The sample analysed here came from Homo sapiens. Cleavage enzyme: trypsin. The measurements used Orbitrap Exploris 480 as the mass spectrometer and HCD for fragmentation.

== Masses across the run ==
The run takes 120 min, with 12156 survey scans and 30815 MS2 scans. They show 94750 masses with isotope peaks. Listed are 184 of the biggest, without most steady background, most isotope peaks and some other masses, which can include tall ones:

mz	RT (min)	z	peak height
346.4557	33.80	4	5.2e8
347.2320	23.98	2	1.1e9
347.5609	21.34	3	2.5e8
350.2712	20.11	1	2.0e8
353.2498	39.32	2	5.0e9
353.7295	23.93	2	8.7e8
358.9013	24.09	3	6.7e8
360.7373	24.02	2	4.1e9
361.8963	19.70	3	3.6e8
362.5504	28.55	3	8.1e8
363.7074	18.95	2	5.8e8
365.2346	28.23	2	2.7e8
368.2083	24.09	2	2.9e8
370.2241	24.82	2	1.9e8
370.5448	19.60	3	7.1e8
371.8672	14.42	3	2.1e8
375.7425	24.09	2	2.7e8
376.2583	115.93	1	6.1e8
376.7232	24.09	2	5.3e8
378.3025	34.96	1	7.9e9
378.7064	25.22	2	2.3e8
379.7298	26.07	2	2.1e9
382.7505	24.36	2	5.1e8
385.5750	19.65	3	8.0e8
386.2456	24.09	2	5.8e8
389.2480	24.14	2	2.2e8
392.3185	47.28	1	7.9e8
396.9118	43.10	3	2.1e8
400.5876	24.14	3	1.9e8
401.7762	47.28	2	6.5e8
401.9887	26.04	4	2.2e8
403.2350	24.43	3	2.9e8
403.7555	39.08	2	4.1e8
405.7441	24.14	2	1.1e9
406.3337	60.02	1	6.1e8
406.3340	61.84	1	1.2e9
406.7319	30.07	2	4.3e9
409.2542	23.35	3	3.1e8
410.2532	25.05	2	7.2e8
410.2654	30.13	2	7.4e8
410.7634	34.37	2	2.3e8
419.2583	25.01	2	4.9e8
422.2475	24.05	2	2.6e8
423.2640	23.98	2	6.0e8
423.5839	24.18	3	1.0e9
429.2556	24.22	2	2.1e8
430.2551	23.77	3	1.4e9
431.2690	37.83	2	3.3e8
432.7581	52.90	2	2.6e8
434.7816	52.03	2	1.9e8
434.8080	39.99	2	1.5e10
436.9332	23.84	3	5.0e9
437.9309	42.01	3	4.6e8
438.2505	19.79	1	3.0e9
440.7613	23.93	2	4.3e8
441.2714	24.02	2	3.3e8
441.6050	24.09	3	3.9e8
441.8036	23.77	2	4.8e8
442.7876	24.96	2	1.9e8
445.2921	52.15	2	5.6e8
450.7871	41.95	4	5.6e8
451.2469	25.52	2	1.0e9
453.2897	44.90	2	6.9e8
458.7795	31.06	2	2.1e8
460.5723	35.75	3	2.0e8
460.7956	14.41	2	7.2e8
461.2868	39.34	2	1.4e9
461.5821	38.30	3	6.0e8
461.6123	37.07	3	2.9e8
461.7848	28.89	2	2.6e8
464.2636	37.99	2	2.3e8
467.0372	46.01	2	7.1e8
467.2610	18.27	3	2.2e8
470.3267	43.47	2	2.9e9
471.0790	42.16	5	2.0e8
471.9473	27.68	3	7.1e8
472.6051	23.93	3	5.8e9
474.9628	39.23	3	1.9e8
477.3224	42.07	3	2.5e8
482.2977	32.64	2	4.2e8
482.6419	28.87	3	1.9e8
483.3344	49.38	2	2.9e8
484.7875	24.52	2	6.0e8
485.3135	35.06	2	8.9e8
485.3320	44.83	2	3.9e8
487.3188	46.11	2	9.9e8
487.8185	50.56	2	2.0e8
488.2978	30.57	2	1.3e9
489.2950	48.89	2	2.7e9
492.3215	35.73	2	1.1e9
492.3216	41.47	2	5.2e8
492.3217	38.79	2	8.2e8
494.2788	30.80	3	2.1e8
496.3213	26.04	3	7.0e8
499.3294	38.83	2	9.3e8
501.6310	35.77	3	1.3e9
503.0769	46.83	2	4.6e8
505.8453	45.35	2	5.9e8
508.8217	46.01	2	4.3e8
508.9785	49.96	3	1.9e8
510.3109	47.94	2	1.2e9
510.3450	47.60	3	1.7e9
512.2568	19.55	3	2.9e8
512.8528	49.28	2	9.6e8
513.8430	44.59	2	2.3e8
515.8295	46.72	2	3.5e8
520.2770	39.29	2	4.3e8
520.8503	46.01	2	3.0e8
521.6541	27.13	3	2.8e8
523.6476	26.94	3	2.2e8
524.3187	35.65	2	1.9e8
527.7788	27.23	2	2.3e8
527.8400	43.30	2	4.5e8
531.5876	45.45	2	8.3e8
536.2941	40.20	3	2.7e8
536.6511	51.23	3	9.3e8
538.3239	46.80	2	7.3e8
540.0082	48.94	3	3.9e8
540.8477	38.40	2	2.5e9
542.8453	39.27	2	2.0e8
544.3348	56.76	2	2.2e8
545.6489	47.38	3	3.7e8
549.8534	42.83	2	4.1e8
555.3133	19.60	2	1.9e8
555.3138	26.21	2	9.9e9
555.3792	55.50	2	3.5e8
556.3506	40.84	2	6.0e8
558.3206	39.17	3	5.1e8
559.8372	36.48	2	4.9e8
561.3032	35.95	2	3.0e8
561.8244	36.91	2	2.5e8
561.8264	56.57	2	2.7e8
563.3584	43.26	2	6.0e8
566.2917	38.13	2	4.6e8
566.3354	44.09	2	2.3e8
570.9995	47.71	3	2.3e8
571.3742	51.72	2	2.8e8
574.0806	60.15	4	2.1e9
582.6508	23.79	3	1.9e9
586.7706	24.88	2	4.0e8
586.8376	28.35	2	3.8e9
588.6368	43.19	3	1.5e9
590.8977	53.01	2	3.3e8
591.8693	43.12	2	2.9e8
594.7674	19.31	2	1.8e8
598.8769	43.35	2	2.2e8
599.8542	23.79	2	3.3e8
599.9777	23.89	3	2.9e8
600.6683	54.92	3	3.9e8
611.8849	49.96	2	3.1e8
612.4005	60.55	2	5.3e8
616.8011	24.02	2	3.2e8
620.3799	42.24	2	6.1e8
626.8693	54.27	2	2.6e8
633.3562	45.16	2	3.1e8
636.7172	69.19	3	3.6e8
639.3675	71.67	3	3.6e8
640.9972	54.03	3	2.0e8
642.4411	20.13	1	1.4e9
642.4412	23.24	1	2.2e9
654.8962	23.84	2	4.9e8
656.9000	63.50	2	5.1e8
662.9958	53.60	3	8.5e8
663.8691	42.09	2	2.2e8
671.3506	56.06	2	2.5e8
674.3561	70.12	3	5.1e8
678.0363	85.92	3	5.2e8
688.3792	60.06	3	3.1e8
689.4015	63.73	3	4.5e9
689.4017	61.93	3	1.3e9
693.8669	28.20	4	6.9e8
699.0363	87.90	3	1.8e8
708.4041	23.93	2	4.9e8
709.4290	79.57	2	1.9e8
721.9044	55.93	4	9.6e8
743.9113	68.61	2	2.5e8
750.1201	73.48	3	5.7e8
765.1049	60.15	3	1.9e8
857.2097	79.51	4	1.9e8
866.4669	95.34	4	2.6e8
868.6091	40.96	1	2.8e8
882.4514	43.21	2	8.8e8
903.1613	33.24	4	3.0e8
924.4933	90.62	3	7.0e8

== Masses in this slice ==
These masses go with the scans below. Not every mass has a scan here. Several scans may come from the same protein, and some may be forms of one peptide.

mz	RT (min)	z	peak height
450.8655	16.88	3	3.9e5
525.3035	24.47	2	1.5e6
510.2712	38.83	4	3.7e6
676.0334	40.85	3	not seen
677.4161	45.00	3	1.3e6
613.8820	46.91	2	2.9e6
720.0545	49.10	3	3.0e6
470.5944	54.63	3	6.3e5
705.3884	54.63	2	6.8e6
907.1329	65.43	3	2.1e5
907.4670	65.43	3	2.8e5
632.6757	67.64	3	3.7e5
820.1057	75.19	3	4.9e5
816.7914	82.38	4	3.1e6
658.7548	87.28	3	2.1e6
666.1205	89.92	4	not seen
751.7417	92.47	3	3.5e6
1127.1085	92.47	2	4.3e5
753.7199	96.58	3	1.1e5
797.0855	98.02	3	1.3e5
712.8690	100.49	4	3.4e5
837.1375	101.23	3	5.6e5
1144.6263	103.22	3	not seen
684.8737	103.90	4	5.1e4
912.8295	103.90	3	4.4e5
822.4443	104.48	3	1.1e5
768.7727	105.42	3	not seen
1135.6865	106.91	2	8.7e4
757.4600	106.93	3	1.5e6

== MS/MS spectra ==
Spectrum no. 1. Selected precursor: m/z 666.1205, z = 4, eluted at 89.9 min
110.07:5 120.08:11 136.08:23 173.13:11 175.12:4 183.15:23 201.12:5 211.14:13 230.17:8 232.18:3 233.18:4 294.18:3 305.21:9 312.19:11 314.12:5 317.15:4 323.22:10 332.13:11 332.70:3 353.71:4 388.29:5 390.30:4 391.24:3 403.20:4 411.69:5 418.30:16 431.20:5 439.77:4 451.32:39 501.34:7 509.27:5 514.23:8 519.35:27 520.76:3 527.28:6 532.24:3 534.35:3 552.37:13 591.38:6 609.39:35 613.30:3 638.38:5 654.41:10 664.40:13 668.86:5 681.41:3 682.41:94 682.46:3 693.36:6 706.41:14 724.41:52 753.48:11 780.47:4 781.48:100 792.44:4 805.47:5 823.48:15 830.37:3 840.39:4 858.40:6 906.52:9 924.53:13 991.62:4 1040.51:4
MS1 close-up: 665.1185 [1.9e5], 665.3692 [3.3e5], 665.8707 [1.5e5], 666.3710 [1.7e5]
Fragment assignments: 451.32 [y1]; 552.37 [y2]; 609.39 [y3]; 724.41 [y4]; 823.48 [y5]; 924.53 [y6]; 418.30 [b1]; 519.35 [b2]; 682.41 [b3]; 781.48 [b4]; 991.62 [b6]; 591.38 [y3-H2O]; 706.41 [y4-H2O]; 353.71 [y4-H2O++]; 805.47 [y5-H2O]; 906.52 [y6-H2O]; 668.86 [y10-H2O++]; 501.34 [b2-H2O]; 664.40 [b3-H2O]; 390.30 [a1]; 654.41 [a3]; 753.48 [a4]; 173.13 [int VT-CO]; 183.15 [int PI-CO]; 201.12 [int VT]; 211.14 [int PI]; 294.18 [int PIT-H2O]; 312.19 [int PIT]; 314.12 [int PSM[+15.9949]-H2O]; 317.15 [int TGGT]; 332.13 [int PSM[+15.9949]]; 431.20 [int PSM[+15.9949]V]; 527.28 [int PITGGT]; 532.24 [int PSM[+15.9949]VT]; 136.08 [Y immonium]; 305.21 [intact tag]
Suggested sequence: [+304.2071]-ITYVPITGGTPSM[+15.9949]VTVDGTK[+304.2071] [0.99]

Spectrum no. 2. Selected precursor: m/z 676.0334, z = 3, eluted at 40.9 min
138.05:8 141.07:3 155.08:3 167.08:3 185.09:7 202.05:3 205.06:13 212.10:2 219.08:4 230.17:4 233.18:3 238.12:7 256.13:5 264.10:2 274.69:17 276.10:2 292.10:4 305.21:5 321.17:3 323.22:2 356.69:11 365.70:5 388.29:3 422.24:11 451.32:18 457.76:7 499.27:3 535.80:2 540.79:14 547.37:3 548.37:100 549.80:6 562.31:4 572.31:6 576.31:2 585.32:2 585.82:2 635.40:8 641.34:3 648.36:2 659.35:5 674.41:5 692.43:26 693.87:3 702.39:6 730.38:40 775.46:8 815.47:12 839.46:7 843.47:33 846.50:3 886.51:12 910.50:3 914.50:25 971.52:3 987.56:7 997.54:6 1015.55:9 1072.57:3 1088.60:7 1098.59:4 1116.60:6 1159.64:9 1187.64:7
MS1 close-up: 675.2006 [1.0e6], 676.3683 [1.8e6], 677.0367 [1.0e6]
Fragment assignments: 451.32 [y1]; 548.37 [y2]; 274.69 [y2++]; 635.40 [y3]; 692.43 [y4]; 839.46 [y5]; 910.50 [y6]; 572.31 [b5]; 659.35 [b6]; 730.38 [b7]; 365.70 [b7++]; 843.47 [b8]; 422.24 [b8++]; 914.50 [b9]; 457.76 [b9++]; 1015.55 [b10]; 1116.60 [b11]; 1187.64 [b12]; 674.41 [y4-H2O]; 775.46 [y5-CH4SO]; 846.50 [y6-CH4SO]; 641.34 [b6-H2O]; 321.17 [b6-H2O++]; 356.69 [b7-H2O++]; 997.54 [b10-H2O]; 499.27 [b10-H2O++]; 1098.59 [b11-H2O]; 549.80 [b11-H2O++]; 585.32 [b12-H2O++]; 702.39 [a7]; 815.47 [a8]; 886.51 [a9]; 987.56 [a10]; 1088.60 [a11]; 1159.64 [a12]; 167.08 [int SP-H2O]; 185.09 [int SP]; 205.06 [int M[+15.9949]G]; 219.08 [int AM[+15.9949]]; 276.10 [int AM[+15.9949]G]; 292.10 [int M[+15.9949]GS]; 305.21 [intact tag]; 585.82 [b12-H2O++ M+1]
Suggested sequence: RSQTVSAIATTAM[+15.9949]GSPK[+304.2071] [0.99]

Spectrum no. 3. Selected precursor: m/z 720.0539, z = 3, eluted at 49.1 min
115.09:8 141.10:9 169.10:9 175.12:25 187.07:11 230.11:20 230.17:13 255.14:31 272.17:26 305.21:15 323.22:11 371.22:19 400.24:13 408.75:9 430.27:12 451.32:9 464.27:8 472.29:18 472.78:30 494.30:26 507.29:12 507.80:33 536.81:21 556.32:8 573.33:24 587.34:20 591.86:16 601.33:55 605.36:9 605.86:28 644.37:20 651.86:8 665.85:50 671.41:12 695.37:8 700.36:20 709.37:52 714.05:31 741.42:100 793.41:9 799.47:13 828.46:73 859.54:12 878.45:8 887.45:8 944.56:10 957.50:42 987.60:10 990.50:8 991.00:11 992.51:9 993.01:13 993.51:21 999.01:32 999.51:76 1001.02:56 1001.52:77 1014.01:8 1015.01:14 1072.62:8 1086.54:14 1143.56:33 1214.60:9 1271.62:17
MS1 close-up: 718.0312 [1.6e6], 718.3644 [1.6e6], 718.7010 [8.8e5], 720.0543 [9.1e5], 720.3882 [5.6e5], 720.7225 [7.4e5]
Fragment assignments: 175.12 [y1]; 272.17 [y2]; 472.29 [y4]; 573.33 [y5]; 644.37 [y6]; 741.42 [y7]; 371.22 [y7++]; 828.46 [y8]; 957.50 [y9]; 1086.54 [y10]; 1143.56 [y11]; 1214.60 [y12]; 1271.62 [y13]; 408.75 [b6++]; 944.56 [b8]; 472.78 [b8++]; 1072.62 [b10]; 536.81 [b10++]; 601.33 [b11++]; 665.85 [b12++]; 709.37 [b13++]; 793.41 [b15++]; 887.45 [b17++]; 255.14 [y2-NH3]; 671.41 [b4-NH3]; 799.47 [b6-NH3]; 400.24 [b6-NH3++]; 464.27 [b8-NH3++]; 700.36 [b13-H2O++]; 878.45 [b17-H2O++]; 714.05 [p-H2O+++]; 141.10 [int PA-CO]; 169.10 [int PA]; 187.07 [int GE]; 305.21 [intact tag]
Suggested sequence: [+304.2071]-RGLGAGAGAGEESPATSLPR [0.99]

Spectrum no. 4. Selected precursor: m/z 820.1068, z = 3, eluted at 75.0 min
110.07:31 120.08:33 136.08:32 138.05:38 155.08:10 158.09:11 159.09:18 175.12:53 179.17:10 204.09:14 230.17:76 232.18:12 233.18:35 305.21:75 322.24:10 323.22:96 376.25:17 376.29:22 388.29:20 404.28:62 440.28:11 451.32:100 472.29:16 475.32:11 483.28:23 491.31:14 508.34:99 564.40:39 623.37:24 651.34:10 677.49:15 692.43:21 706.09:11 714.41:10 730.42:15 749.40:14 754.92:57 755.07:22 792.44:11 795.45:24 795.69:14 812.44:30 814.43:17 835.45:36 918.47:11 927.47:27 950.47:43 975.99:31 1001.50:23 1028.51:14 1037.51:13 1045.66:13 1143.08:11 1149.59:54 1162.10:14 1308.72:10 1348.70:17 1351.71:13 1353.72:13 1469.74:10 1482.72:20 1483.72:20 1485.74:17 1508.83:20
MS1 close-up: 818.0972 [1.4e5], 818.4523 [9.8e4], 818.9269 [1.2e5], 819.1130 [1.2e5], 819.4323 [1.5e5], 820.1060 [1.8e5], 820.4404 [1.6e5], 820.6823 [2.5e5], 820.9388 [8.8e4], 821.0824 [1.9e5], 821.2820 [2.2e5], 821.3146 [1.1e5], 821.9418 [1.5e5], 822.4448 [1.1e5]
Fragment assignments: 451.32 [y1]; 508.34 [y2]; 623.37 [y3]; 483.28 [y5++]; 1308.72 [y8]; 1508.83 [y10]; 754.92 [y10++]; 812.44 [y11++]; 404.28 [b1]; 491.31 [b2]; 835.45 [b5]; 950.47 [b6]; 1037.51 [b7]; 975.99 [b14++]; 376.29 [a1]; 814.43 [p-NH3+++]; 159.09 [W immonium]; 305.21 [intact tag]
Suggested sequence: [+304.2071]-VSQTDN[+0.9840]SITLEWRN[+0.9840]GK[+304.2071] [0.99]

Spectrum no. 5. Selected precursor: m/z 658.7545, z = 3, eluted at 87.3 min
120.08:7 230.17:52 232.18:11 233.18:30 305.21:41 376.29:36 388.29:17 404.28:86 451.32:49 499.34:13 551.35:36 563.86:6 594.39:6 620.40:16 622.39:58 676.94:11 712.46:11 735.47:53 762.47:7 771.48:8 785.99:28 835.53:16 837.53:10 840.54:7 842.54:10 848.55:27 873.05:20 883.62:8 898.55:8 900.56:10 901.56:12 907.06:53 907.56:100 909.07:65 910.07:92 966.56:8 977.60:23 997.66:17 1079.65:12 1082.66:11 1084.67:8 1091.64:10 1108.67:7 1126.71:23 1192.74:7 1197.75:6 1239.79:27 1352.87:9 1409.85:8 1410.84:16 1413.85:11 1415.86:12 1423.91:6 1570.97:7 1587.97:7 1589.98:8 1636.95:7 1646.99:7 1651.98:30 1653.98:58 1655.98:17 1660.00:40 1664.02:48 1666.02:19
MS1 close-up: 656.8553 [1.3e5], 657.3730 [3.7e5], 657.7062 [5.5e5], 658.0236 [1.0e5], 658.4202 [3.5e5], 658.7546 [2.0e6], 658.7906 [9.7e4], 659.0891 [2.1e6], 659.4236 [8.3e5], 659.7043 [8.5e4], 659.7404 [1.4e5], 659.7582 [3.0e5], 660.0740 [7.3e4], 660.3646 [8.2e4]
Fragment assignments: 451.32 [y1]; 883.62 [y2]; 997.66 [y3]; 499.34 [y3++]; 1126.71 [y4]; 563.86 [y4++]; 1239.79 [y5]; 620.40 [y5++]; 1352.87 [y6]; 676.94 [y6++]; 1423.91 [y7]; 712.46 [y7++]; 1570.97 [y8]; 785.99 [y8++]; 404.28 [b1]; 551.35 [b2]; 622.39 [b3]; 735.47 [b4]; 848.55 [b5]; 977.60 [b6]; 1091.64 [b7]; 762.47 [b8++]; 376.29 [a1]; 594.39 [a3]; 120.08 [F immonium]; 305.21 [intact tag]
Suggested sequence: [+304.2071]-VFAILENK[+304.2071]K[+304.2071] [0.99]

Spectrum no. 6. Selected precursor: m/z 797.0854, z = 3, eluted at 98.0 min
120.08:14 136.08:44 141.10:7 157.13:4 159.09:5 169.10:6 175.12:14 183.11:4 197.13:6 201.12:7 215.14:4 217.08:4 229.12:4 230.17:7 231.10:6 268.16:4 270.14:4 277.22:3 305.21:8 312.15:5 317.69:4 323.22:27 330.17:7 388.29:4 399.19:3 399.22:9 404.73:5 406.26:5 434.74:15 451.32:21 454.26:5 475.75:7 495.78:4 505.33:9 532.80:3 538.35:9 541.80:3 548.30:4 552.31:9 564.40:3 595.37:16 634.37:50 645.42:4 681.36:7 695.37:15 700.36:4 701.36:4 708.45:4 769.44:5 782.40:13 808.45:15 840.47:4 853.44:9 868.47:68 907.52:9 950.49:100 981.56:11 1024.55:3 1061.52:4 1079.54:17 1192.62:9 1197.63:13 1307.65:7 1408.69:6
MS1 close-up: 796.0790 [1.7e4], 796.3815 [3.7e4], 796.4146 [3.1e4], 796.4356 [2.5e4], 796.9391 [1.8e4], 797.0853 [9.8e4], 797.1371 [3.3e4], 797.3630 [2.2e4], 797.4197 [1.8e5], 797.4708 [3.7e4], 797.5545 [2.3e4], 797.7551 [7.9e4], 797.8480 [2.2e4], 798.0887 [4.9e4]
Fragment assignments: 175.12 [y1]; 552.31 [y4]; 681.36 [y5]; 782.40 [y6]; 853.44 [y7]; 950.49 [y8]; 475.75 [y8++]; 1079.54 [y9]; 1192.62 [y10]; 1307.65 [y11]; 1408.69 [y12]; 406.26 [b1]; 505.33 [b2]; 634.37 [b3]; 868.47 [b5]; 981.56 [b6]; 1197.63 [b8]; 1061.52 [y9-H2O]; 840.47 [a5]; 141.10 [int PA-CO]; 169.10 [int PA]; 197.13 [int LT-H2O]; 201.12 [int VE-CO]; 215.14 [int LT]; 217.08 [int TD]; 229.12 [int VE]; 231.10 [int TE]; 270.14 [int PAT]; 312.15 [int LTD-H2O]; 330.17 [int LTD]; 399.19 [int EPAT]; 136.08 [Y immonium]; 305.21 [intact tag]
Suggested sequence: [+304.2071]-TVEYALTDLEPATEYTLR [0.99]

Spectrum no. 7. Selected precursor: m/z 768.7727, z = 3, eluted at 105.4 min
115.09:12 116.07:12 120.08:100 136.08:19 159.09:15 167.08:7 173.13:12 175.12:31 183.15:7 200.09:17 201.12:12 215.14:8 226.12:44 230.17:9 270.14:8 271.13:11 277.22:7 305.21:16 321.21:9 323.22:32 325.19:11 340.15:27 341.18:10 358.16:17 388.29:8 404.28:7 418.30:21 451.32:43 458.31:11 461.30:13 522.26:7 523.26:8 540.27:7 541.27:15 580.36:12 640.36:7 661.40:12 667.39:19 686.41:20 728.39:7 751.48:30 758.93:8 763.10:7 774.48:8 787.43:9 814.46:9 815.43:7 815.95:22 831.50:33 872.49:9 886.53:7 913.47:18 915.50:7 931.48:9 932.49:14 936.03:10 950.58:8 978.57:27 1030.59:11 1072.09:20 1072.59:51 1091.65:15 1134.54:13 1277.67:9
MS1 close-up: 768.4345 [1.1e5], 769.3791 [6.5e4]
Fragment assignments: 175.12 [y1]; 1030.59 [y9]; 936.03 [y16++]; 758.93 [b10++]; 815.95 [b11++]; 872.49 [b12++]; 886.53 [b5-NH3]; 763.10 [p-NH3+++]; 305.21 [intact tag]
Suggested sequence: [+304.2071]-ELLSRLEELENLVSSLR [0.90]

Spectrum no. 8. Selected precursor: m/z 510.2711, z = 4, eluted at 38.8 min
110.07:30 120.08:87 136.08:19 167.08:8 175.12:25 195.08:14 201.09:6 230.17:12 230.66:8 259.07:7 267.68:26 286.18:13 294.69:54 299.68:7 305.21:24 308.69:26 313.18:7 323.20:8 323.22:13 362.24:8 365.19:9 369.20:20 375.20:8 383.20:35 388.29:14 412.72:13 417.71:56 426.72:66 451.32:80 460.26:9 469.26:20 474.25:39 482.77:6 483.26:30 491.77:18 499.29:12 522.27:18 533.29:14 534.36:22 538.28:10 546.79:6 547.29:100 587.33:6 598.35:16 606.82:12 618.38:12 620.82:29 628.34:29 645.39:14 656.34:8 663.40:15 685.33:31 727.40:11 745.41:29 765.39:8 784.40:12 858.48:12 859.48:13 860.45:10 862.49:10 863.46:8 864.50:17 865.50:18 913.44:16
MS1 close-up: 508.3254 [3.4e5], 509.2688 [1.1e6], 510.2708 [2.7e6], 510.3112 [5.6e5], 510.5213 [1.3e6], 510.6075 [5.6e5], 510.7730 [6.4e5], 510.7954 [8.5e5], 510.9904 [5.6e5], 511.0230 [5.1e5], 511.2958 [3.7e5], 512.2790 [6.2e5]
Fragment assignments: 451.32 [y1]; 598.35 [y2]; 299.68 [y2++]; 727.40 [y3]; 362.24 [b1]; 499.29 [b2]; 628.34 [b3]; 765.39 [b4]; 383.20 [b4++]; 426.72 [b5++]; 483.26 [b6++]; 547.29 [b7++]; 365.19 [b7+++]; 620.82 [b8++]; 656.34 [b9++]; 534.36 [y2-CH4SO]; 267.68 [y2-CH4SO++]; 663.40 [y3-CH4SO]; 417.71 [b5-H2O++]; 474.25 [b6-H2O++]; 538.28 [b7-H2O++]; 201.09 [int AE]; 460.26 [int IQFA]; 110.07 [H immonium]; 120.08 [F immonium]; 305.21 [intact tag]
Suggested sequence: [+304.2071]-GHEHSIQFAEM[+15.9949]K[+304.2071] [0.99]

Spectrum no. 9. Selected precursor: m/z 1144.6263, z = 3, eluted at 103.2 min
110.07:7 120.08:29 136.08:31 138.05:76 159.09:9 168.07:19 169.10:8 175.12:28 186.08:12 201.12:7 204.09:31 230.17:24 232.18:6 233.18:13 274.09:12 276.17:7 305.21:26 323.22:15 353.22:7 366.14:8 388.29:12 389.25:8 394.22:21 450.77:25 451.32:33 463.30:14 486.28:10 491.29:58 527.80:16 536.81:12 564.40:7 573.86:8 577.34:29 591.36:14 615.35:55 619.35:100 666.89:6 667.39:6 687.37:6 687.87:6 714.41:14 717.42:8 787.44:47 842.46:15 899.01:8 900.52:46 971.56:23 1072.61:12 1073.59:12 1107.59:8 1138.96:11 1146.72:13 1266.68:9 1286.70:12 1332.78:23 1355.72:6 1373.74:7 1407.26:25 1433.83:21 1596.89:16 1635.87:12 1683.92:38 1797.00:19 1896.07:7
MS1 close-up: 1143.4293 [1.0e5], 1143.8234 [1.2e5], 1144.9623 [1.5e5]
Fragment assignments: 175.12 [y1]; 276.17 [y2]; 389.25 [y3]; 615.35 [y5]; 714.41 [y6]; 1146.72 [y7]; 573.86 [y7++]; 1332.78 [y9]; 666.89 [y9++]; 1433.83 [y10]; 717.42 [y10++]; 1596.89 [y11]; 1683.92 [y12]; 842.46 [y12++]; 1797.00 [y13]; 899.01 [y13++]; 1896.07 [y14]; 1073.59 [y16++]; 1266.68 [y20++]; 1407.26 [y23++]; 491.29 [b1]; 619.35 [b2]; 787.44 [b4]; 900.52 [b5]; 971.56 [b6]; 1072.61 [b7]; 1286.70 [b9]; 1373.74 [b10]; 1635.87 [b12]; 1355.72 [b10-H2O]; 463.30 [a1]; 591.36 [a2]; 1138.96 [p-NH3+++]; 169.10 [int PA]; 201.12 [int TV]; 353.22 [int PAIA]; 136.08 [Y immonium]; 159.09 [W immonium]; 305.21 [intact tag]; 667.39 [y9++ M+1]
Suggested sequence: [+304.2071]-WQPAIATVDSYVISYTGEK[+304.2071]VPEITR [0.99]

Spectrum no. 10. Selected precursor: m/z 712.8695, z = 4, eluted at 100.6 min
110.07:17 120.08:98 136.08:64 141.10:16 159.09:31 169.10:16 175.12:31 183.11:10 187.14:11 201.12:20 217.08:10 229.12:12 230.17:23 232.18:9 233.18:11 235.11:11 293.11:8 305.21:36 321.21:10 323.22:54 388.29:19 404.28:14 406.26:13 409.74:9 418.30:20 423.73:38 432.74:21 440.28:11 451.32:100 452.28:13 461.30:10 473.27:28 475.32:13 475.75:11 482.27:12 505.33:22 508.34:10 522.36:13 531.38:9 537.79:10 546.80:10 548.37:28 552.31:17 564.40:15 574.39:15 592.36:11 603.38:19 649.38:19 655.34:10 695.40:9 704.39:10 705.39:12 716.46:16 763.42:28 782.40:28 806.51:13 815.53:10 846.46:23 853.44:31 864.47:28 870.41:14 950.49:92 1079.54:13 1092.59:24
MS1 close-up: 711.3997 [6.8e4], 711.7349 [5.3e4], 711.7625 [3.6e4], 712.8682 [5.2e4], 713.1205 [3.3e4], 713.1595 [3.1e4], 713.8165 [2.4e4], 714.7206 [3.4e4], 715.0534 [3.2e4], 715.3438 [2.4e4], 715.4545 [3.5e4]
Fragment assignments: 175.12 [y1]; 552.31 [y4]; 782.40 [y6]; 853.44 [y7]; 950.49 [y8]; 475.75 [y8++]; 1079.54 [y9]; 406.26 [b1]; 505.33 [b2]; 592.36 [b3]; 649.38 [b4]; 763.42 [b5]; 864.47 [b6]; 1092.59 [b8]; 846.46 [b6-H2O]; 136.08 [Y immonium]; 305.21 [intact tag]
Suggested sequence: [+304.2071]-TVSGNTVEYALTDLEPATEYTLR with an M+1 precursor [0.99]

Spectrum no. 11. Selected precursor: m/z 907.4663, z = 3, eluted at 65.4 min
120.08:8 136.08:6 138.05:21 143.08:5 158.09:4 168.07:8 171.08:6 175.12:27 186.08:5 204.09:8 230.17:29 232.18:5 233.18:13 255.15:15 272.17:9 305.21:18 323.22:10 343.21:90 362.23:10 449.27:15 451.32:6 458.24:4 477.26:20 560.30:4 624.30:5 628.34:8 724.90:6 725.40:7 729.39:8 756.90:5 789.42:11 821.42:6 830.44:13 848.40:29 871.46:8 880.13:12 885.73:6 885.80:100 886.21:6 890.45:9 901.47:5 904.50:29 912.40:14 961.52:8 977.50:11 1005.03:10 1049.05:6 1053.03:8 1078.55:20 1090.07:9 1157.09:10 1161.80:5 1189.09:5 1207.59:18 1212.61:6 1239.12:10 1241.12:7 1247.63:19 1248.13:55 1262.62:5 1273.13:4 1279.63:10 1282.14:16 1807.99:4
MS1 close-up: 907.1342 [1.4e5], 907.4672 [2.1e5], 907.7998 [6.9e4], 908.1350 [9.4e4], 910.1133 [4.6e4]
Fragment assignments: 175.12 [y1]; 272.17 [y2]; 343.21 [y3]; 458.24 [y4]; 628.34 [y6]; 729.39 [y7]; 830.44 [y8]; 977.50 [y9]; 1078.55 [y10]; 1207.59 [y11]; 1807.99 [y14]; 904.50 [y14++]; 961.52 [y15++]; 1005.03 [y16++]; 362.23 [b1]; 477.26 [b2]; 624.30 [b3]; 912.40 [b6]; 756.90 [b9++]; 821.42 [b10++]; 1189.09 [b17++]; 1273.13 [b19++]; 158.09 [y1-NH3]; 255.15 [y2-NH3]; 560.30 [b3-CH4SO]; 848.40 [b6-CH4SO]; 449.27 [a2]; 885.80 [p-CH4SO+++]; 120.08 [F immonium]; 305.21 [intact tag]
Suggested sequence: [+304.2071]-GDM[+15.9949]SSNPAK[+304.2071]ETFTTGLDAPR with an M+1 precursor [0.99]

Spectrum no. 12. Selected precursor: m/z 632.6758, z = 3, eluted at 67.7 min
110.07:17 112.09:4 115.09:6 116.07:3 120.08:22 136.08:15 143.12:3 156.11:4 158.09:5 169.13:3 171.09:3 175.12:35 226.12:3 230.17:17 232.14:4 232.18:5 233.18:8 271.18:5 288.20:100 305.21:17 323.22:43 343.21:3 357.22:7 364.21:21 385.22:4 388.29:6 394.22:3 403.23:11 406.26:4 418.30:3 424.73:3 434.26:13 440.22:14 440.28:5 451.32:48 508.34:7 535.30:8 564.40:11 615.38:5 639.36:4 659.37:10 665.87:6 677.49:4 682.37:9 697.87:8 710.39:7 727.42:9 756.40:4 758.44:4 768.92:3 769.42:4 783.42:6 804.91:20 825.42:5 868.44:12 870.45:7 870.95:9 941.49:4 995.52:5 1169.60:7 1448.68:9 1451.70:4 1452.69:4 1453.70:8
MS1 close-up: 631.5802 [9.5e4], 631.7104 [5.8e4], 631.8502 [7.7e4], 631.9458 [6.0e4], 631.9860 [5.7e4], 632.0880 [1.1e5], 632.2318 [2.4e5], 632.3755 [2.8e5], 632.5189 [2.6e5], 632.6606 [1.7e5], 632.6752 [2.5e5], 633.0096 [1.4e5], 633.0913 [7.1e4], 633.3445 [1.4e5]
Fragment assignments: 175.12 [y1]; 288.20 [y2]; 403.23 [y3]; 727.42 [y6]; 364.21 [y6++]; 434.26 [b1]; 535.30 [b2]; 682.37 [b3]; 783.42 [b4]; 941.49 [b6]; 1169.60 [b8]; 804.91 [b12++]; 158.09 [y1-NH3]; 271.18 [y2-NH3]; 385.22 [y3-H2O]; 639.36 [y5-NH3]; 710.39 [y6-NH3]; 825.42 [y7-NH3]; 995.52 [y9-NH3]; 406.26 [a1]; 440.22 [int DAPR]; 112.09 [R-NH3 immonium]; 120.08 [F immonium]; 305.21 [intact tag]
Suggested sequence: [+304.2071]-ETFTTGLDAPRN[+0.9840]LR [0.99]

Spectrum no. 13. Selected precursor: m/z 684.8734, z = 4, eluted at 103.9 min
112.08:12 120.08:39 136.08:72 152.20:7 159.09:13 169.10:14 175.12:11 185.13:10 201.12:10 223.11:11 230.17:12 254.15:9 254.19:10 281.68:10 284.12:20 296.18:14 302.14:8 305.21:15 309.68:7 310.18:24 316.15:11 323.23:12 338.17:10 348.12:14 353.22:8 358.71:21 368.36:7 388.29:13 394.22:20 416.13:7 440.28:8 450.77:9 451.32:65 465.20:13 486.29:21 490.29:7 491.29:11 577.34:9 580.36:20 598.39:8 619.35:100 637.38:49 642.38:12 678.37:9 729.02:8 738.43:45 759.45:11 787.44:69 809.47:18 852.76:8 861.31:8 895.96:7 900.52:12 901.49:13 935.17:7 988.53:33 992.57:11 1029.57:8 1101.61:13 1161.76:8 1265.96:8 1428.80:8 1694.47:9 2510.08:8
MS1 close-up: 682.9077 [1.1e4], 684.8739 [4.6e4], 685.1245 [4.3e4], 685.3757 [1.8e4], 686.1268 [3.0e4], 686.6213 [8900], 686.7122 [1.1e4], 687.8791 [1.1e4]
Against scan 9, this peptide measures about 695.39 Da lighter. The peaks in common include scan 9's b1, b2, b4 and b5. Shifted by that mass: that scan's y7 to 451.32 (y1 here), y9 to 637.38 (y3 here), y10 to 738.43 (y4 here), y11 to 901.49 (y5 here), y12 to 988.53 (y6 here).
Fragment assignments: 451.32 [y1]; 580.36 [y2]; 637.38 [y3]; 738.43 [y4]; 901.49 [y5]; 988.53 [y6]; 1101.61 [y7]; 491.29 [b1]; 619.35 [b2]; 787.44 [b4]; 900.52 [b5]; 281.68 [y2-H2O++]; 759.45 [a4]; 169.10 [int PA]; 185.13 [int AI]; 201.12 [int TV]; 284.12 [int VDS-H2O]; 302.14 [int VDS]; 316.15 [int TVD]; 353.22 [int PAIA]; 465.20 [int VDSY]; 136.08 [Y immonium]; 159.09 [W immonium]; 305.21 [intact tag]
Suggested sequence: [+304.2071]-WQPAIATVDSYVISYTGEK[+304.2071] [0.99]

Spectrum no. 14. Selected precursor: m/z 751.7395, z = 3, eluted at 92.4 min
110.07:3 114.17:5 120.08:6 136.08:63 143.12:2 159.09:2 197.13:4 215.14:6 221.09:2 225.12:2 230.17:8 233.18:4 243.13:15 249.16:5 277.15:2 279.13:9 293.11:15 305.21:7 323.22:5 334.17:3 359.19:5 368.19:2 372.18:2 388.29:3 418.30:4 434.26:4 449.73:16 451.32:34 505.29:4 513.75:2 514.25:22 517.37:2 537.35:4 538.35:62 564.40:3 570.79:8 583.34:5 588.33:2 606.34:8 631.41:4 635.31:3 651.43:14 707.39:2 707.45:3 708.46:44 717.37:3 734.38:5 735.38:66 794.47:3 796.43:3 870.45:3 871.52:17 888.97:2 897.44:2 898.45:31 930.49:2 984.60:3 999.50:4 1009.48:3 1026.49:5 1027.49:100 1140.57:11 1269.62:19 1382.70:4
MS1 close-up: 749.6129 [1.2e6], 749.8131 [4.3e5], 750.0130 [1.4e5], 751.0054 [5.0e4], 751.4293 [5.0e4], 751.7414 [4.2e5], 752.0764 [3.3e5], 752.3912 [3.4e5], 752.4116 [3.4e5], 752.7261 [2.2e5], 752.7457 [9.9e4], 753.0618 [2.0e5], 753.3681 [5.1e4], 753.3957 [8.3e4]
Fragment assignments: 451.32 [y1]; 538.35 [y2]; 651.43 [y3]; 708.46 [y4]; 871.52 [y5]; 984.60 [y6]; 434.26 [b1]; 505.29 [b2]; 606.34 [b3]; 735.38 [b4]; 898.45 [b5]; 1027.49 [b6]; 1140.57 [b7]; 1269.62 [b8]; 1382.70 [b9]; 588.33 [b3-H2O]; 717.37 [b4-H2O]; 1009.48 [b6-H2O]; 707.39 [a4]; 870.45 [a5]; 999.50 [a6]; 215.14 [int EI-CO]; 221.09 [int YG]; 225.12 [int EI-H2O]; 243.13 [int EI]; 249.16 [int LY-CO]; 277.15 [int LY]; 293.11 [int EY]; 334.17 [int LYG]; 372.18 [int EIE]; 136.08 [Y immonium]; 305.21 [intact tag]
Suggested sequence: [+304.2071]-EATEYEIELYGISK[+304.2071] [0.99]

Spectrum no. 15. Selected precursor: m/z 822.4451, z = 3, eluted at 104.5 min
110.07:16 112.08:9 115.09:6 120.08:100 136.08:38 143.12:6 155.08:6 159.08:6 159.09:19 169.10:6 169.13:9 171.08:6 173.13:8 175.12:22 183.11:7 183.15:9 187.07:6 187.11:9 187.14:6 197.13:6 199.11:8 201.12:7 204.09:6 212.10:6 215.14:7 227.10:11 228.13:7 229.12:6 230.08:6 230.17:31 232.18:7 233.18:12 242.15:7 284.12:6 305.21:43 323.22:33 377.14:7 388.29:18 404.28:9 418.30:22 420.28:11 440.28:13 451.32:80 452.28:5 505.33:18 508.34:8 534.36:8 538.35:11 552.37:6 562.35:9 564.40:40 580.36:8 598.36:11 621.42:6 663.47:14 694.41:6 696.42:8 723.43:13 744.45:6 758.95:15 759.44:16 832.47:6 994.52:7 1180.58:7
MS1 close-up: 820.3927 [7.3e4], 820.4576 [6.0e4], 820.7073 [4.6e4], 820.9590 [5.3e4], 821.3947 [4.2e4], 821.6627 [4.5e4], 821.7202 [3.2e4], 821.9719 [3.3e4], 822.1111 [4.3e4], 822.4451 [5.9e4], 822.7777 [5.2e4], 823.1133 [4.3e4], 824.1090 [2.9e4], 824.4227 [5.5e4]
Fragment assignments: 451.32 [y1]; 564.40 [y2]; 663.47 [y3]; 418.30 [b1]; 505.33 [b2]; 994.52 [b6]; 1180.58 [b8]; 377.14 [int FDN]; 120.08 [F immonium]; 159.09 [W immonium]; 305.21 [intact tag]
Suggested sequence: [+304.2071]-LSW[+15.9949]TADEGVFDNFVLK[+304.2071] [0.35]; none of these [0.65]

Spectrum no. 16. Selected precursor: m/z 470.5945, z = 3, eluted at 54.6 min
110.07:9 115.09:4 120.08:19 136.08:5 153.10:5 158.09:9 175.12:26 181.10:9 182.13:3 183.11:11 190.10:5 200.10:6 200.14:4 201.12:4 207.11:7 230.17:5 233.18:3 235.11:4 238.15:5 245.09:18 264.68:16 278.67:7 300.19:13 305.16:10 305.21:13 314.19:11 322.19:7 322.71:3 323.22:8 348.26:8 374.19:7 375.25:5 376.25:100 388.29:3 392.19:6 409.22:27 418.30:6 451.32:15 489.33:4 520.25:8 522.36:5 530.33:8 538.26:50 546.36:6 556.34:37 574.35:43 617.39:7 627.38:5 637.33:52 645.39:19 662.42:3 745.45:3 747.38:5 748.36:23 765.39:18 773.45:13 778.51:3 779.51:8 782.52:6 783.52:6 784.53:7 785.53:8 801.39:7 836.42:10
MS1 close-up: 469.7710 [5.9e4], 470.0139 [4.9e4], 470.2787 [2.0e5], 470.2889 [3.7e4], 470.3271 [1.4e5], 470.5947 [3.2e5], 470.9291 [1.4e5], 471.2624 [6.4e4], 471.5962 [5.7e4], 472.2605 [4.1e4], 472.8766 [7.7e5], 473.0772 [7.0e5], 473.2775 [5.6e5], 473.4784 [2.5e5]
Fragment assignments: 175.12 [y1]; 322.19 [y2]; 409.22 [y3]; 538.26 [y4]; 637.33 [y5]; 765.39 [y6]; 836.42 [y7]; 376.25 [b1]; 574.35 [b3]; 645.39 [b4]; 773.45 [b5]; 158.09 [y1-NH3]; 305.16 [y2-NH3]; 392.19 [y3-NH3]; 520.25 [y4-H2O]; 747.38 [y6-H2O]; 748.36 [y6-NH3]; 374.19 [y6-H2O++]; 556.34 [b3-H2O]; 627.38 [b4-H2O]; 348.26 [a1]; 546.36 [a3]; 617.39 [a4]; 745.45 [a5]; 200.10 [int AQ]; 207.11 [int SF-CO]; 235.11 [int SF]; 120.08 [F immonium]; 305.21 [intact tag]
Suggested sequence: [+304.2071]-APTAQVESFR [0.99]

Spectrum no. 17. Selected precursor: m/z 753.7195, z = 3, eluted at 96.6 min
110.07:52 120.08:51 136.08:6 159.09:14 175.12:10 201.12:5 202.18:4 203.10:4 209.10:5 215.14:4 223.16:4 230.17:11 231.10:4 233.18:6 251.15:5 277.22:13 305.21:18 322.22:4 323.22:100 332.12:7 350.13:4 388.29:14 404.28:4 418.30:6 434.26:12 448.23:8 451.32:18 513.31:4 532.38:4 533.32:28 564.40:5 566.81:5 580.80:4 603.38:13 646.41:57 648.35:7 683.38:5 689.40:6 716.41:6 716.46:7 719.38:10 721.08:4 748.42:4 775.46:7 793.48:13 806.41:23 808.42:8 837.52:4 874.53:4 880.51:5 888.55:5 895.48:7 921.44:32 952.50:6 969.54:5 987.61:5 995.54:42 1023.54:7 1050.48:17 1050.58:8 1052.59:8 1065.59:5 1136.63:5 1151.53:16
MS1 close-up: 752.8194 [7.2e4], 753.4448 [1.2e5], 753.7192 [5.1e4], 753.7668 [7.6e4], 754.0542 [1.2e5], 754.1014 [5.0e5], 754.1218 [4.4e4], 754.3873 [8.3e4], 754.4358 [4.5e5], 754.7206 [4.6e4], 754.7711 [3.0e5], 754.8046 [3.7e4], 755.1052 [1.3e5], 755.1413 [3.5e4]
Fragment assignments: 175.12 [y1]; 448.23 [y3]; 648.35 [y5]; 719.38 [y6]; 806.41 [y7]; 921.44 [y8]; 1050.48 [y9]; 1151.53 [y10]; 434.26 [b1]; 533.32 [b2]; 646.41 [b3]; 793.48 [b4]; 880.51 [b5]; 995.54 [b6]; 775.46 [b4-H2O]; 201.12 [int TV]; 203.10 [int TE-CO]; 215.14 [int IT]; 231.10 [int TE]; 332.12 [int FSD-H2O]; 350.13 [int FSD]; 120.08 [F immonium]; 159.09 [W immonium]; 305.21 [intact tag]
Suggested sequence: [+304.2071]-EVIFSDITEN[+0.9840]SATVSWR [0.99]

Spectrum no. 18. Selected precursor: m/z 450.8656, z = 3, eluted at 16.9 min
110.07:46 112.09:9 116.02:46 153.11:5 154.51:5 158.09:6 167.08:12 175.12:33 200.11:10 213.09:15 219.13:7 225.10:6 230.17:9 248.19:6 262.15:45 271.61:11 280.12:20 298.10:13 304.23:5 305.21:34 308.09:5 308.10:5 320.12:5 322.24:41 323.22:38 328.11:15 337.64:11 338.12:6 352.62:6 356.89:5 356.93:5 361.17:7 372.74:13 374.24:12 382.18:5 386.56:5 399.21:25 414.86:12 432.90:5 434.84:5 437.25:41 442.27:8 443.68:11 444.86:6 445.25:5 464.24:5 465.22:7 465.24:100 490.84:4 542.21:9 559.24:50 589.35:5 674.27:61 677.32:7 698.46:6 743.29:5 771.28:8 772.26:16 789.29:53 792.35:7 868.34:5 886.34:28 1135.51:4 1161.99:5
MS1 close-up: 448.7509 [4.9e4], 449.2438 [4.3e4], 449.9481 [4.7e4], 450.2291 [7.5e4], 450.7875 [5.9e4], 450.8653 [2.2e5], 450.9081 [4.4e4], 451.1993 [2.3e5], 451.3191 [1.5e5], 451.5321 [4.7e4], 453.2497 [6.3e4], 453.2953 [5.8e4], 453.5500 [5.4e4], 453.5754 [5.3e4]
Fragment assignments: 175.12 [y1]; 262.15 [y2]; 399.21 [y3]; 200.11 [y3++]; 559.24 [y4]; 280.12 [y4++]; 674.27 [y5]; 337.64 [y5++]; 789.29 [y6]; 886.34 [y7]; 443.68 [y7++]; 465.24 [b1]; 677.32 [b3]; 792.35 [b4]; 158.09 [y1-NH3]; 382.18 [y3-NH3]; 542.21 [y4-NH3]; 271.61 [y4-NH3++]; 771.28 [y6-H2O]; 772.26 [y6-NH3]; 868.34 [y7-H2O]; 437.25 [a1]; 444.86 [p-H2O+++]; 213.09 [int PN[+0.9840]]; 225.10 [int HS]; 298.10 [int C[+57.0215]H]; 328.11 [int PN[+0.9840]D]; 110.07 [H immonium]; 112.09 [R-NH3 immonium]; 305.21 [intact tag]
Suggested sequence: [+304.2071]-C[+57.0215]PN[+0.9840]DC[+57.0215]HSR [0.99]

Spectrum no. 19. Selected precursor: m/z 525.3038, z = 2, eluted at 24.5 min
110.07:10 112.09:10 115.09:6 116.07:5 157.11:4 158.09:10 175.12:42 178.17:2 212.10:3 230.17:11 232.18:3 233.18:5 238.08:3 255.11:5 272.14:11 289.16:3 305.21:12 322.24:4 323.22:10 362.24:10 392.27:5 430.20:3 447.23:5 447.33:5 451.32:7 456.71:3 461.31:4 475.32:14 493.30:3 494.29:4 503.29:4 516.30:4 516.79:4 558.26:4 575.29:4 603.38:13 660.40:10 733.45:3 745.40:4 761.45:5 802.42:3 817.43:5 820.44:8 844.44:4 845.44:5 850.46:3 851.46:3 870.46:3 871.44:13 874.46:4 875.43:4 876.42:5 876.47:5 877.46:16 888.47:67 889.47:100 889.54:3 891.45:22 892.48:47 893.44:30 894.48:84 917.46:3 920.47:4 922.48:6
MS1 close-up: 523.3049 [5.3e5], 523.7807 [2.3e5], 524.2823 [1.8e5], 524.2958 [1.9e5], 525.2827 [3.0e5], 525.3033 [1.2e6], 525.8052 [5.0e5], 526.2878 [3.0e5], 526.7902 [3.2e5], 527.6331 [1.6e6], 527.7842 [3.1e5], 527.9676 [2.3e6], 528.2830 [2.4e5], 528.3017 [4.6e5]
Fragment assignments: 175.12 [y1]; 289.16 [y2]; 447.23 [y4]; 575.29 [y5]; 362.24 [b1]; 475.32 [b2]; 603.38 [b3]; 660.40 [b4]; 761.45 [b5]; 157.11 [y1-H2O]; 158.09 [y1-NH3]; 272.14 [y2-NH3]; 430.20 [y4-NH3]; 558.26 [y5-NH3]; 447.33 [a2]; 733.45 [a5]; 516.30 [p-H2O++]; 516.79 [p-NH3++]; 112.09 [R-NH3 immonium]; 305.21 [intact tag]
Suggested sequence: [+304.2071]-GLQGTNR [0.99]

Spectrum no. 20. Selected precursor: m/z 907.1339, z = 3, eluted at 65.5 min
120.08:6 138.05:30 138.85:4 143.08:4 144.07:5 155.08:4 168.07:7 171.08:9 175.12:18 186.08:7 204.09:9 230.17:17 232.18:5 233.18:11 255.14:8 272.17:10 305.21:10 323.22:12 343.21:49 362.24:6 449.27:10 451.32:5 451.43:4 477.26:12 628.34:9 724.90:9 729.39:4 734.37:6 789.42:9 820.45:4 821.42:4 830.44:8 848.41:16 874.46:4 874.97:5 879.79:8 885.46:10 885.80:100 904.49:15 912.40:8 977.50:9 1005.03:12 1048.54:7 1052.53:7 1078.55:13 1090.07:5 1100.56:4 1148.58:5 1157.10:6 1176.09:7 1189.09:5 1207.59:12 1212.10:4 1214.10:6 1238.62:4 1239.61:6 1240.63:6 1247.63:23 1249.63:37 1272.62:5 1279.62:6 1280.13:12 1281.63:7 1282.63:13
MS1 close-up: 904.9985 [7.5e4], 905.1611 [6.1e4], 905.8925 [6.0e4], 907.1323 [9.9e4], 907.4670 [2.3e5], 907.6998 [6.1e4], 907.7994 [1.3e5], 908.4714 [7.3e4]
Fragment assignments: 175.12 [y1]; 272.17 [y2]; 343.21 [y3]; 628.34 [y6]; 729.39 [y7]; 830.44 [y8]; 977.50 [y9]; 1078.55 [y10]; 1207.59 [y11]; 820.45 [y12++]; 904.49 [y14++]; 1005.03 [y16++]; 1048.54 [y17++]; 362.24 [b1]; 477.26 [b2]; 912.40 [b6]; 821.42 [b10++]; 1189.09 [b17++]; 255.14 [y2-NH3]; 734.37 [b5-CH4SO]; 848.41 [b6-CH4SO]; 449.27 [a2]; 885.80 [p-CH4SO+++]; 120.08 [F immonium]; 305.21 [intact tag]
Suggested sequence: [+304.2071]-GDM[+15.9949]SSNPAK[+304.2071]ETFTTGLDAPR [0.99]

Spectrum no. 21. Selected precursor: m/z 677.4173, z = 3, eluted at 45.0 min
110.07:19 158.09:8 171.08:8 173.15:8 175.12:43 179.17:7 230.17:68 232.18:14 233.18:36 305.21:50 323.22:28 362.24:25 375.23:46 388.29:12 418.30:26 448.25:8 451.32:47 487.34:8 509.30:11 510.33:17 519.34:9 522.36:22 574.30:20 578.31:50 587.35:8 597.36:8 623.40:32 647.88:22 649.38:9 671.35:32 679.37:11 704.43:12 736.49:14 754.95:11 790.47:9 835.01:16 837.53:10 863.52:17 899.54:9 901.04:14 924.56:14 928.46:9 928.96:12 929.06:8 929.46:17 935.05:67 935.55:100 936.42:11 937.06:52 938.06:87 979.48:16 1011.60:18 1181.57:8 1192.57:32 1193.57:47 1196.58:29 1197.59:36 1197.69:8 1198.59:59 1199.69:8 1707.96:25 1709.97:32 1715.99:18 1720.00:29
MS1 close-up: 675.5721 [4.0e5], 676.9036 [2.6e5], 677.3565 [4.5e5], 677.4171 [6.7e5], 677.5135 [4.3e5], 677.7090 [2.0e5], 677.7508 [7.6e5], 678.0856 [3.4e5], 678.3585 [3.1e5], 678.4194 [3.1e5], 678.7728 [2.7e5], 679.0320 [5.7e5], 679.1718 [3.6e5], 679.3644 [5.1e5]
Fragment assignments: 451.32 [y1]; 522.36 [y2]; 623.40 [y3]; 736.49 [y4]; 837.53 [y5]; 924.56 [y6]; 1011.60 [y7]; 835.01 [y10++]; 362.24 [b1]; 587.35 [b3]; 510.33 [b4++]; 597.36 [b6++]; 647.88 [b7++]; 704.43 [b8++]; 754.95 [b9++]; 790.47 [b10++]; 305.21 [intact tag]
Suggested sequence: [+304.2071]-GPQK[+304.2071]SSTITAK[+304.2071] [0.99]
Further peaks fit a co-eluting peptide: [+304.2071]-ITC[+57.0215]QGDSLR [z=2] - 175.12 [y1]; 375.23 [y3]; 519.34 [b2]; 679.37 [b3]; 936.42 [y8]; 979.48 [b6]

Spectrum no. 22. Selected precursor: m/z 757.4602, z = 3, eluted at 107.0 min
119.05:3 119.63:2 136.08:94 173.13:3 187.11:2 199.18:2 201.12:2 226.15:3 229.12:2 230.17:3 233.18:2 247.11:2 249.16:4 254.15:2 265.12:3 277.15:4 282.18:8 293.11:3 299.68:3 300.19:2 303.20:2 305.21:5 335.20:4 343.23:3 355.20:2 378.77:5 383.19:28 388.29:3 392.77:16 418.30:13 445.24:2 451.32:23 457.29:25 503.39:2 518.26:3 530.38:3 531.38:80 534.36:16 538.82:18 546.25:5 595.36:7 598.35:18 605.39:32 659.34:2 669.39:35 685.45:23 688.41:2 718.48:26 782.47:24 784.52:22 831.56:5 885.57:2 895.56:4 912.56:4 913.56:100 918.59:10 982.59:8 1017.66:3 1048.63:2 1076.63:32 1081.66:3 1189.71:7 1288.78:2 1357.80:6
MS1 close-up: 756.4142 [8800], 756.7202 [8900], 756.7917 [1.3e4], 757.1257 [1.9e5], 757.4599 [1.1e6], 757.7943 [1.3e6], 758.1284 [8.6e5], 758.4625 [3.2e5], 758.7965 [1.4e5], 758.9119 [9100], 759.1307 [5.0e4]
Fragment assignments: 451.32 [y1]; 598.35 [y2]; 299.68 [y2++]; 669.39 [y3]; 335.20 [y3++]; 782.47 [y4]; 895.56 [y5]; 982.59 [y6]; 1081.66 [y7]; 1357.80 [y9]; 418.30 [b1]; 531.38 [b2]; 685.45 [b4]; 784.52 [b5]; 913.56 [b6]; 1076.63 [b7]; 1189.71 [b8]; 1288.78 [b9]; 534.36 [y2-CH4SO]; 605.39 [y3-CH4SO]; 303.20 [y3-CH4SO++]; 718.48 [y4-CH4SO]; 831.56 [y5-CH4SO]; 918.59 [y6-CH4SO]; 1017.66 [y7-CH4SO]; 503.39 [a2]; 885.57 [a6]; 1048.63 [a7]; 173.13 [int SI-CO]; 187.11 [int VS]; 201.12 [int SI]; 229.12 [int VE]; 249.16 [int YL-CO]; 254.15 [int PGV]; 265.12 [int EY-CO]; 277.15 [int YL]; 282.18 [int LVS-H2O]; 293.11 [int EY]; 300.19 [int LVS]; 383.19 [int PGVE]; 445.24 [int IIAM[+15.9949]]; 546.25 [int PGVEY]; 659.34 [int PGVEYL]; 136.08 [Y immonium]; 305.21 [intact tag]
Suggested sequence: [+304.2071]-LIPGVEYLVSIIAM[+15.9949]K[+304.2071] [0.99]

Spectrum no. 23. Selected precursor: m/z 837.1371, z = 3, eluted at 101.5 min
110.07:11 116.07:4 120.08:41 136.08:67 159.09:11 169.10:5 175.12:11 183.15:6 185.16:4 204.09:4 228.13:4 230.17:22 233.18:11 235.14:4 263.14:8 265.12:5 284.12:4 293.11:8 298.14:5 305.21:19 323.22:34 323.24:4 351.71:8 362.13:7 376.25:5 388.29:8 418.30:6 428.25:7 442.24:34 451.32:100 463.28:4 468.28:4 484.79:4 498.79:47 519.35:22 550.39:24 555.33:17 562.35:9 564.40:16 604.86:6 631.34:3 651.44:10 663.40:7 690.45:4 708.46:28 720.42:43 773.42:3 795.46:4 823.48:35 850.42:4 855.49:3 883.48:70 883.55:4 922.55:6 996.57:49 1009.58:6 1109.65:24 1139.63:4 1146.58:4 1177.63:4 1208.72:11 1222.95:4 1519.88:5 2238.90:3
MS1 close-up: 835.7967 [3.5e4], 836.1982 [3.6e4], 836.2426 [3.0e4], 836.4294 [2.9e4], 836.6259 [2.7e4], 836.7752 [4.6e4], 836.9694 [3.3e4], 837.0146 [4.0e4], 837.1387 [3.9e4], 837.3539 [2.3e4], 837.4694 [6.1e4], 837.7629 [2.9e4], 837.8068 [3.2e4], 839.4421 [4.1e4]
Fragment assignments: 451.32 [y1]; 550.39 [y2]; 651.44 [y3]; 708.46 [y4]; 823.48 [y5]; 922.55 [y6]; 1009.58 [y7]; 376.25 [b1]; 463.28 [b2]; 562.35 [b3]; 663.40 [b4]; 720.42 [b5]; 883.48 [b6]; 996.57 [b7]; 1109.65 [b8]; 1208.72 [b9]; 690.45 [y4-H2O]; 855.49 [a6]; 235.14 [int VY-CO]; 263.14 [int VY]; 265.12 [int YE-CO]; 293.11 [int YE]; 136.08 [Y immonium]; 305.21 [intact tag]
Suggested sequence: [+304.2071]-ASVTGYLLVYESVDGTVK[+304.2071] [0.99]

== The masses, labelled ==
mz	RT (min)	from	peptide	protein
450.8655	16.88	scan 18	[+304.2071]-C[+57.0215]PN[+0.9840]DC[+57.0215]HSR	TNC
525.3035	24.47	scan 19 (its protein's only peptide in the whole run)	[+304.2071]-GLQGTNR	HDDC3 (rests on one peptide)
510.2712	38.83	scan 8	[+304.2071]-GHEHSIQFAEM[+15.9949]K[+304.2071]	TNC
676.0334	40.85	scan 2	RSQTVSAIATTAM[+15.9949]GSPK[+304.2071]	TNC
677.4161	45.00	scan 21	[+304.2071]-GPQK[+304.2071]SSTITAK[+304.2071]	TNC
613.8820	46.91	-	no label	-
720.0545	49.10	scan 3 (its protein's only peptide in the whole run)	[+304.2071]-RGLGAGAGAGEESPATSLPR	PGRMC2 (rests on one peptide)
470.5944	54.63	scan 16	[+304.2071]-APTAQVESFR	TNC
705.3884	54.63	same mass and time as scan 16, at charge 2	[+304.2071]-APTAQVESFR	TNC
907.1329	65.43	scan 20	[+304.2071]-GDM[+15.9949]SSNPAK[+304.2071]ETFTTGLDAPR	TNC
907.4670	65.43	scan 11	[+304.2071]-GDM[+15.9949]SSNPAK[+304.2071]ETFTTGLDAPR with an M+1 precursor	TNC
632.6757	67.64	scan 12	[+304.2071]-ETFTTGLDAPRN[+0.9840]LR	TNC
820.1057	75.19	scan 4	[+304.2071]-VSQTDN[+0.9840]SITLEWRN[+0.9840]GK[+304.2071]	TNC
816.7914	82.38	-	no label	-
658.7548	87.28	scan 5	[+304.2071]-VFAILENK[+304.2071]K[+304.2071]	TNC
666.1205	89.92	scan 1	[+304.2071]-ITYVPITGGTPSM[+15.9949]VTVDGTK[+304.2071]	TNC
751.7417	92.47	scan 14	[+304.2071]-EATEYEIELYGISK[+304.2071]	TNC
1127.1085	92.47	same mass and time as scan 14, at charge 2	[+304.2071]-EATEYEIELYGISK[+304.2071]	TNC
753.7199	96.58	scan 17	[+304.2071]-EVIFSDITEN[+0.9840]SATVSWR	TNC
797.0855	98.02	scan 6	[+304.2071]-TVEYALTDLEPATEYTLR	TNC
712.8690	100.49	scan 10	[+304.2071]-TVSGNTVEYALTDLEPATEYTLR with an M+1 precursor	TNC
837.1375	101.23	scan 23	[+304.2071]-ASVTGYLLVYESVDGTVK[+304.2071]	TNC
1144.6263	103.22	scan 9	[+304.2071]-WQPAIATVDSYVISYTGEK[+304.2071]VPEITR	TNC
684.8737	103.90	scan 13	[+304.2071]-WQPAIATVDSYVISYTGEK[+304.2071]	TNC
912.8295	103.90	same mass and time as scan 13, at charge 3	[+304.2071]-WQPAIATVDSYVISYTGEK[+304.2071]	TNC
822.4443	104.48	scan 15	[+304.2071]-LSW[+15.9949]TADEGVFDNFVLK[+304.2071] (only a guess)	TNC, if the peptide is right
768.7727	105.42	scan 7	[+304.2071]-ELLSRLEELENLVSSLR	TNC
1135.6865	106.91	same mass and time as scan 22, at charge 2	[+304.2071]-LIPGVEYLVSIIAM[+15.9949]K[+304.2071]	TNC
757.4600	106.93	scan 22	[+304.2071]-LIPGVEYLVSIIAM[+15.9949]K[+304.2071]	TNC

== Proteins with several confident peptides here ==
- Scans 1, 2, 4, 5, 6, 7, 8, 9, 10, 11, 12, 13, 14, 16, 17, 18, 20, 21, 22 and 23: 19 peptides of Tenascin (TNC, P24821). These scans cover residues 121-137, 439-446, 692-700, 878-900, 902-917, 1682-1695, 1698-1761, 1769-1783, 1819-1866, 1872-1882, 1912-1929 and 2174-2185 of its 2201 residues. Scan 15 may belong here too.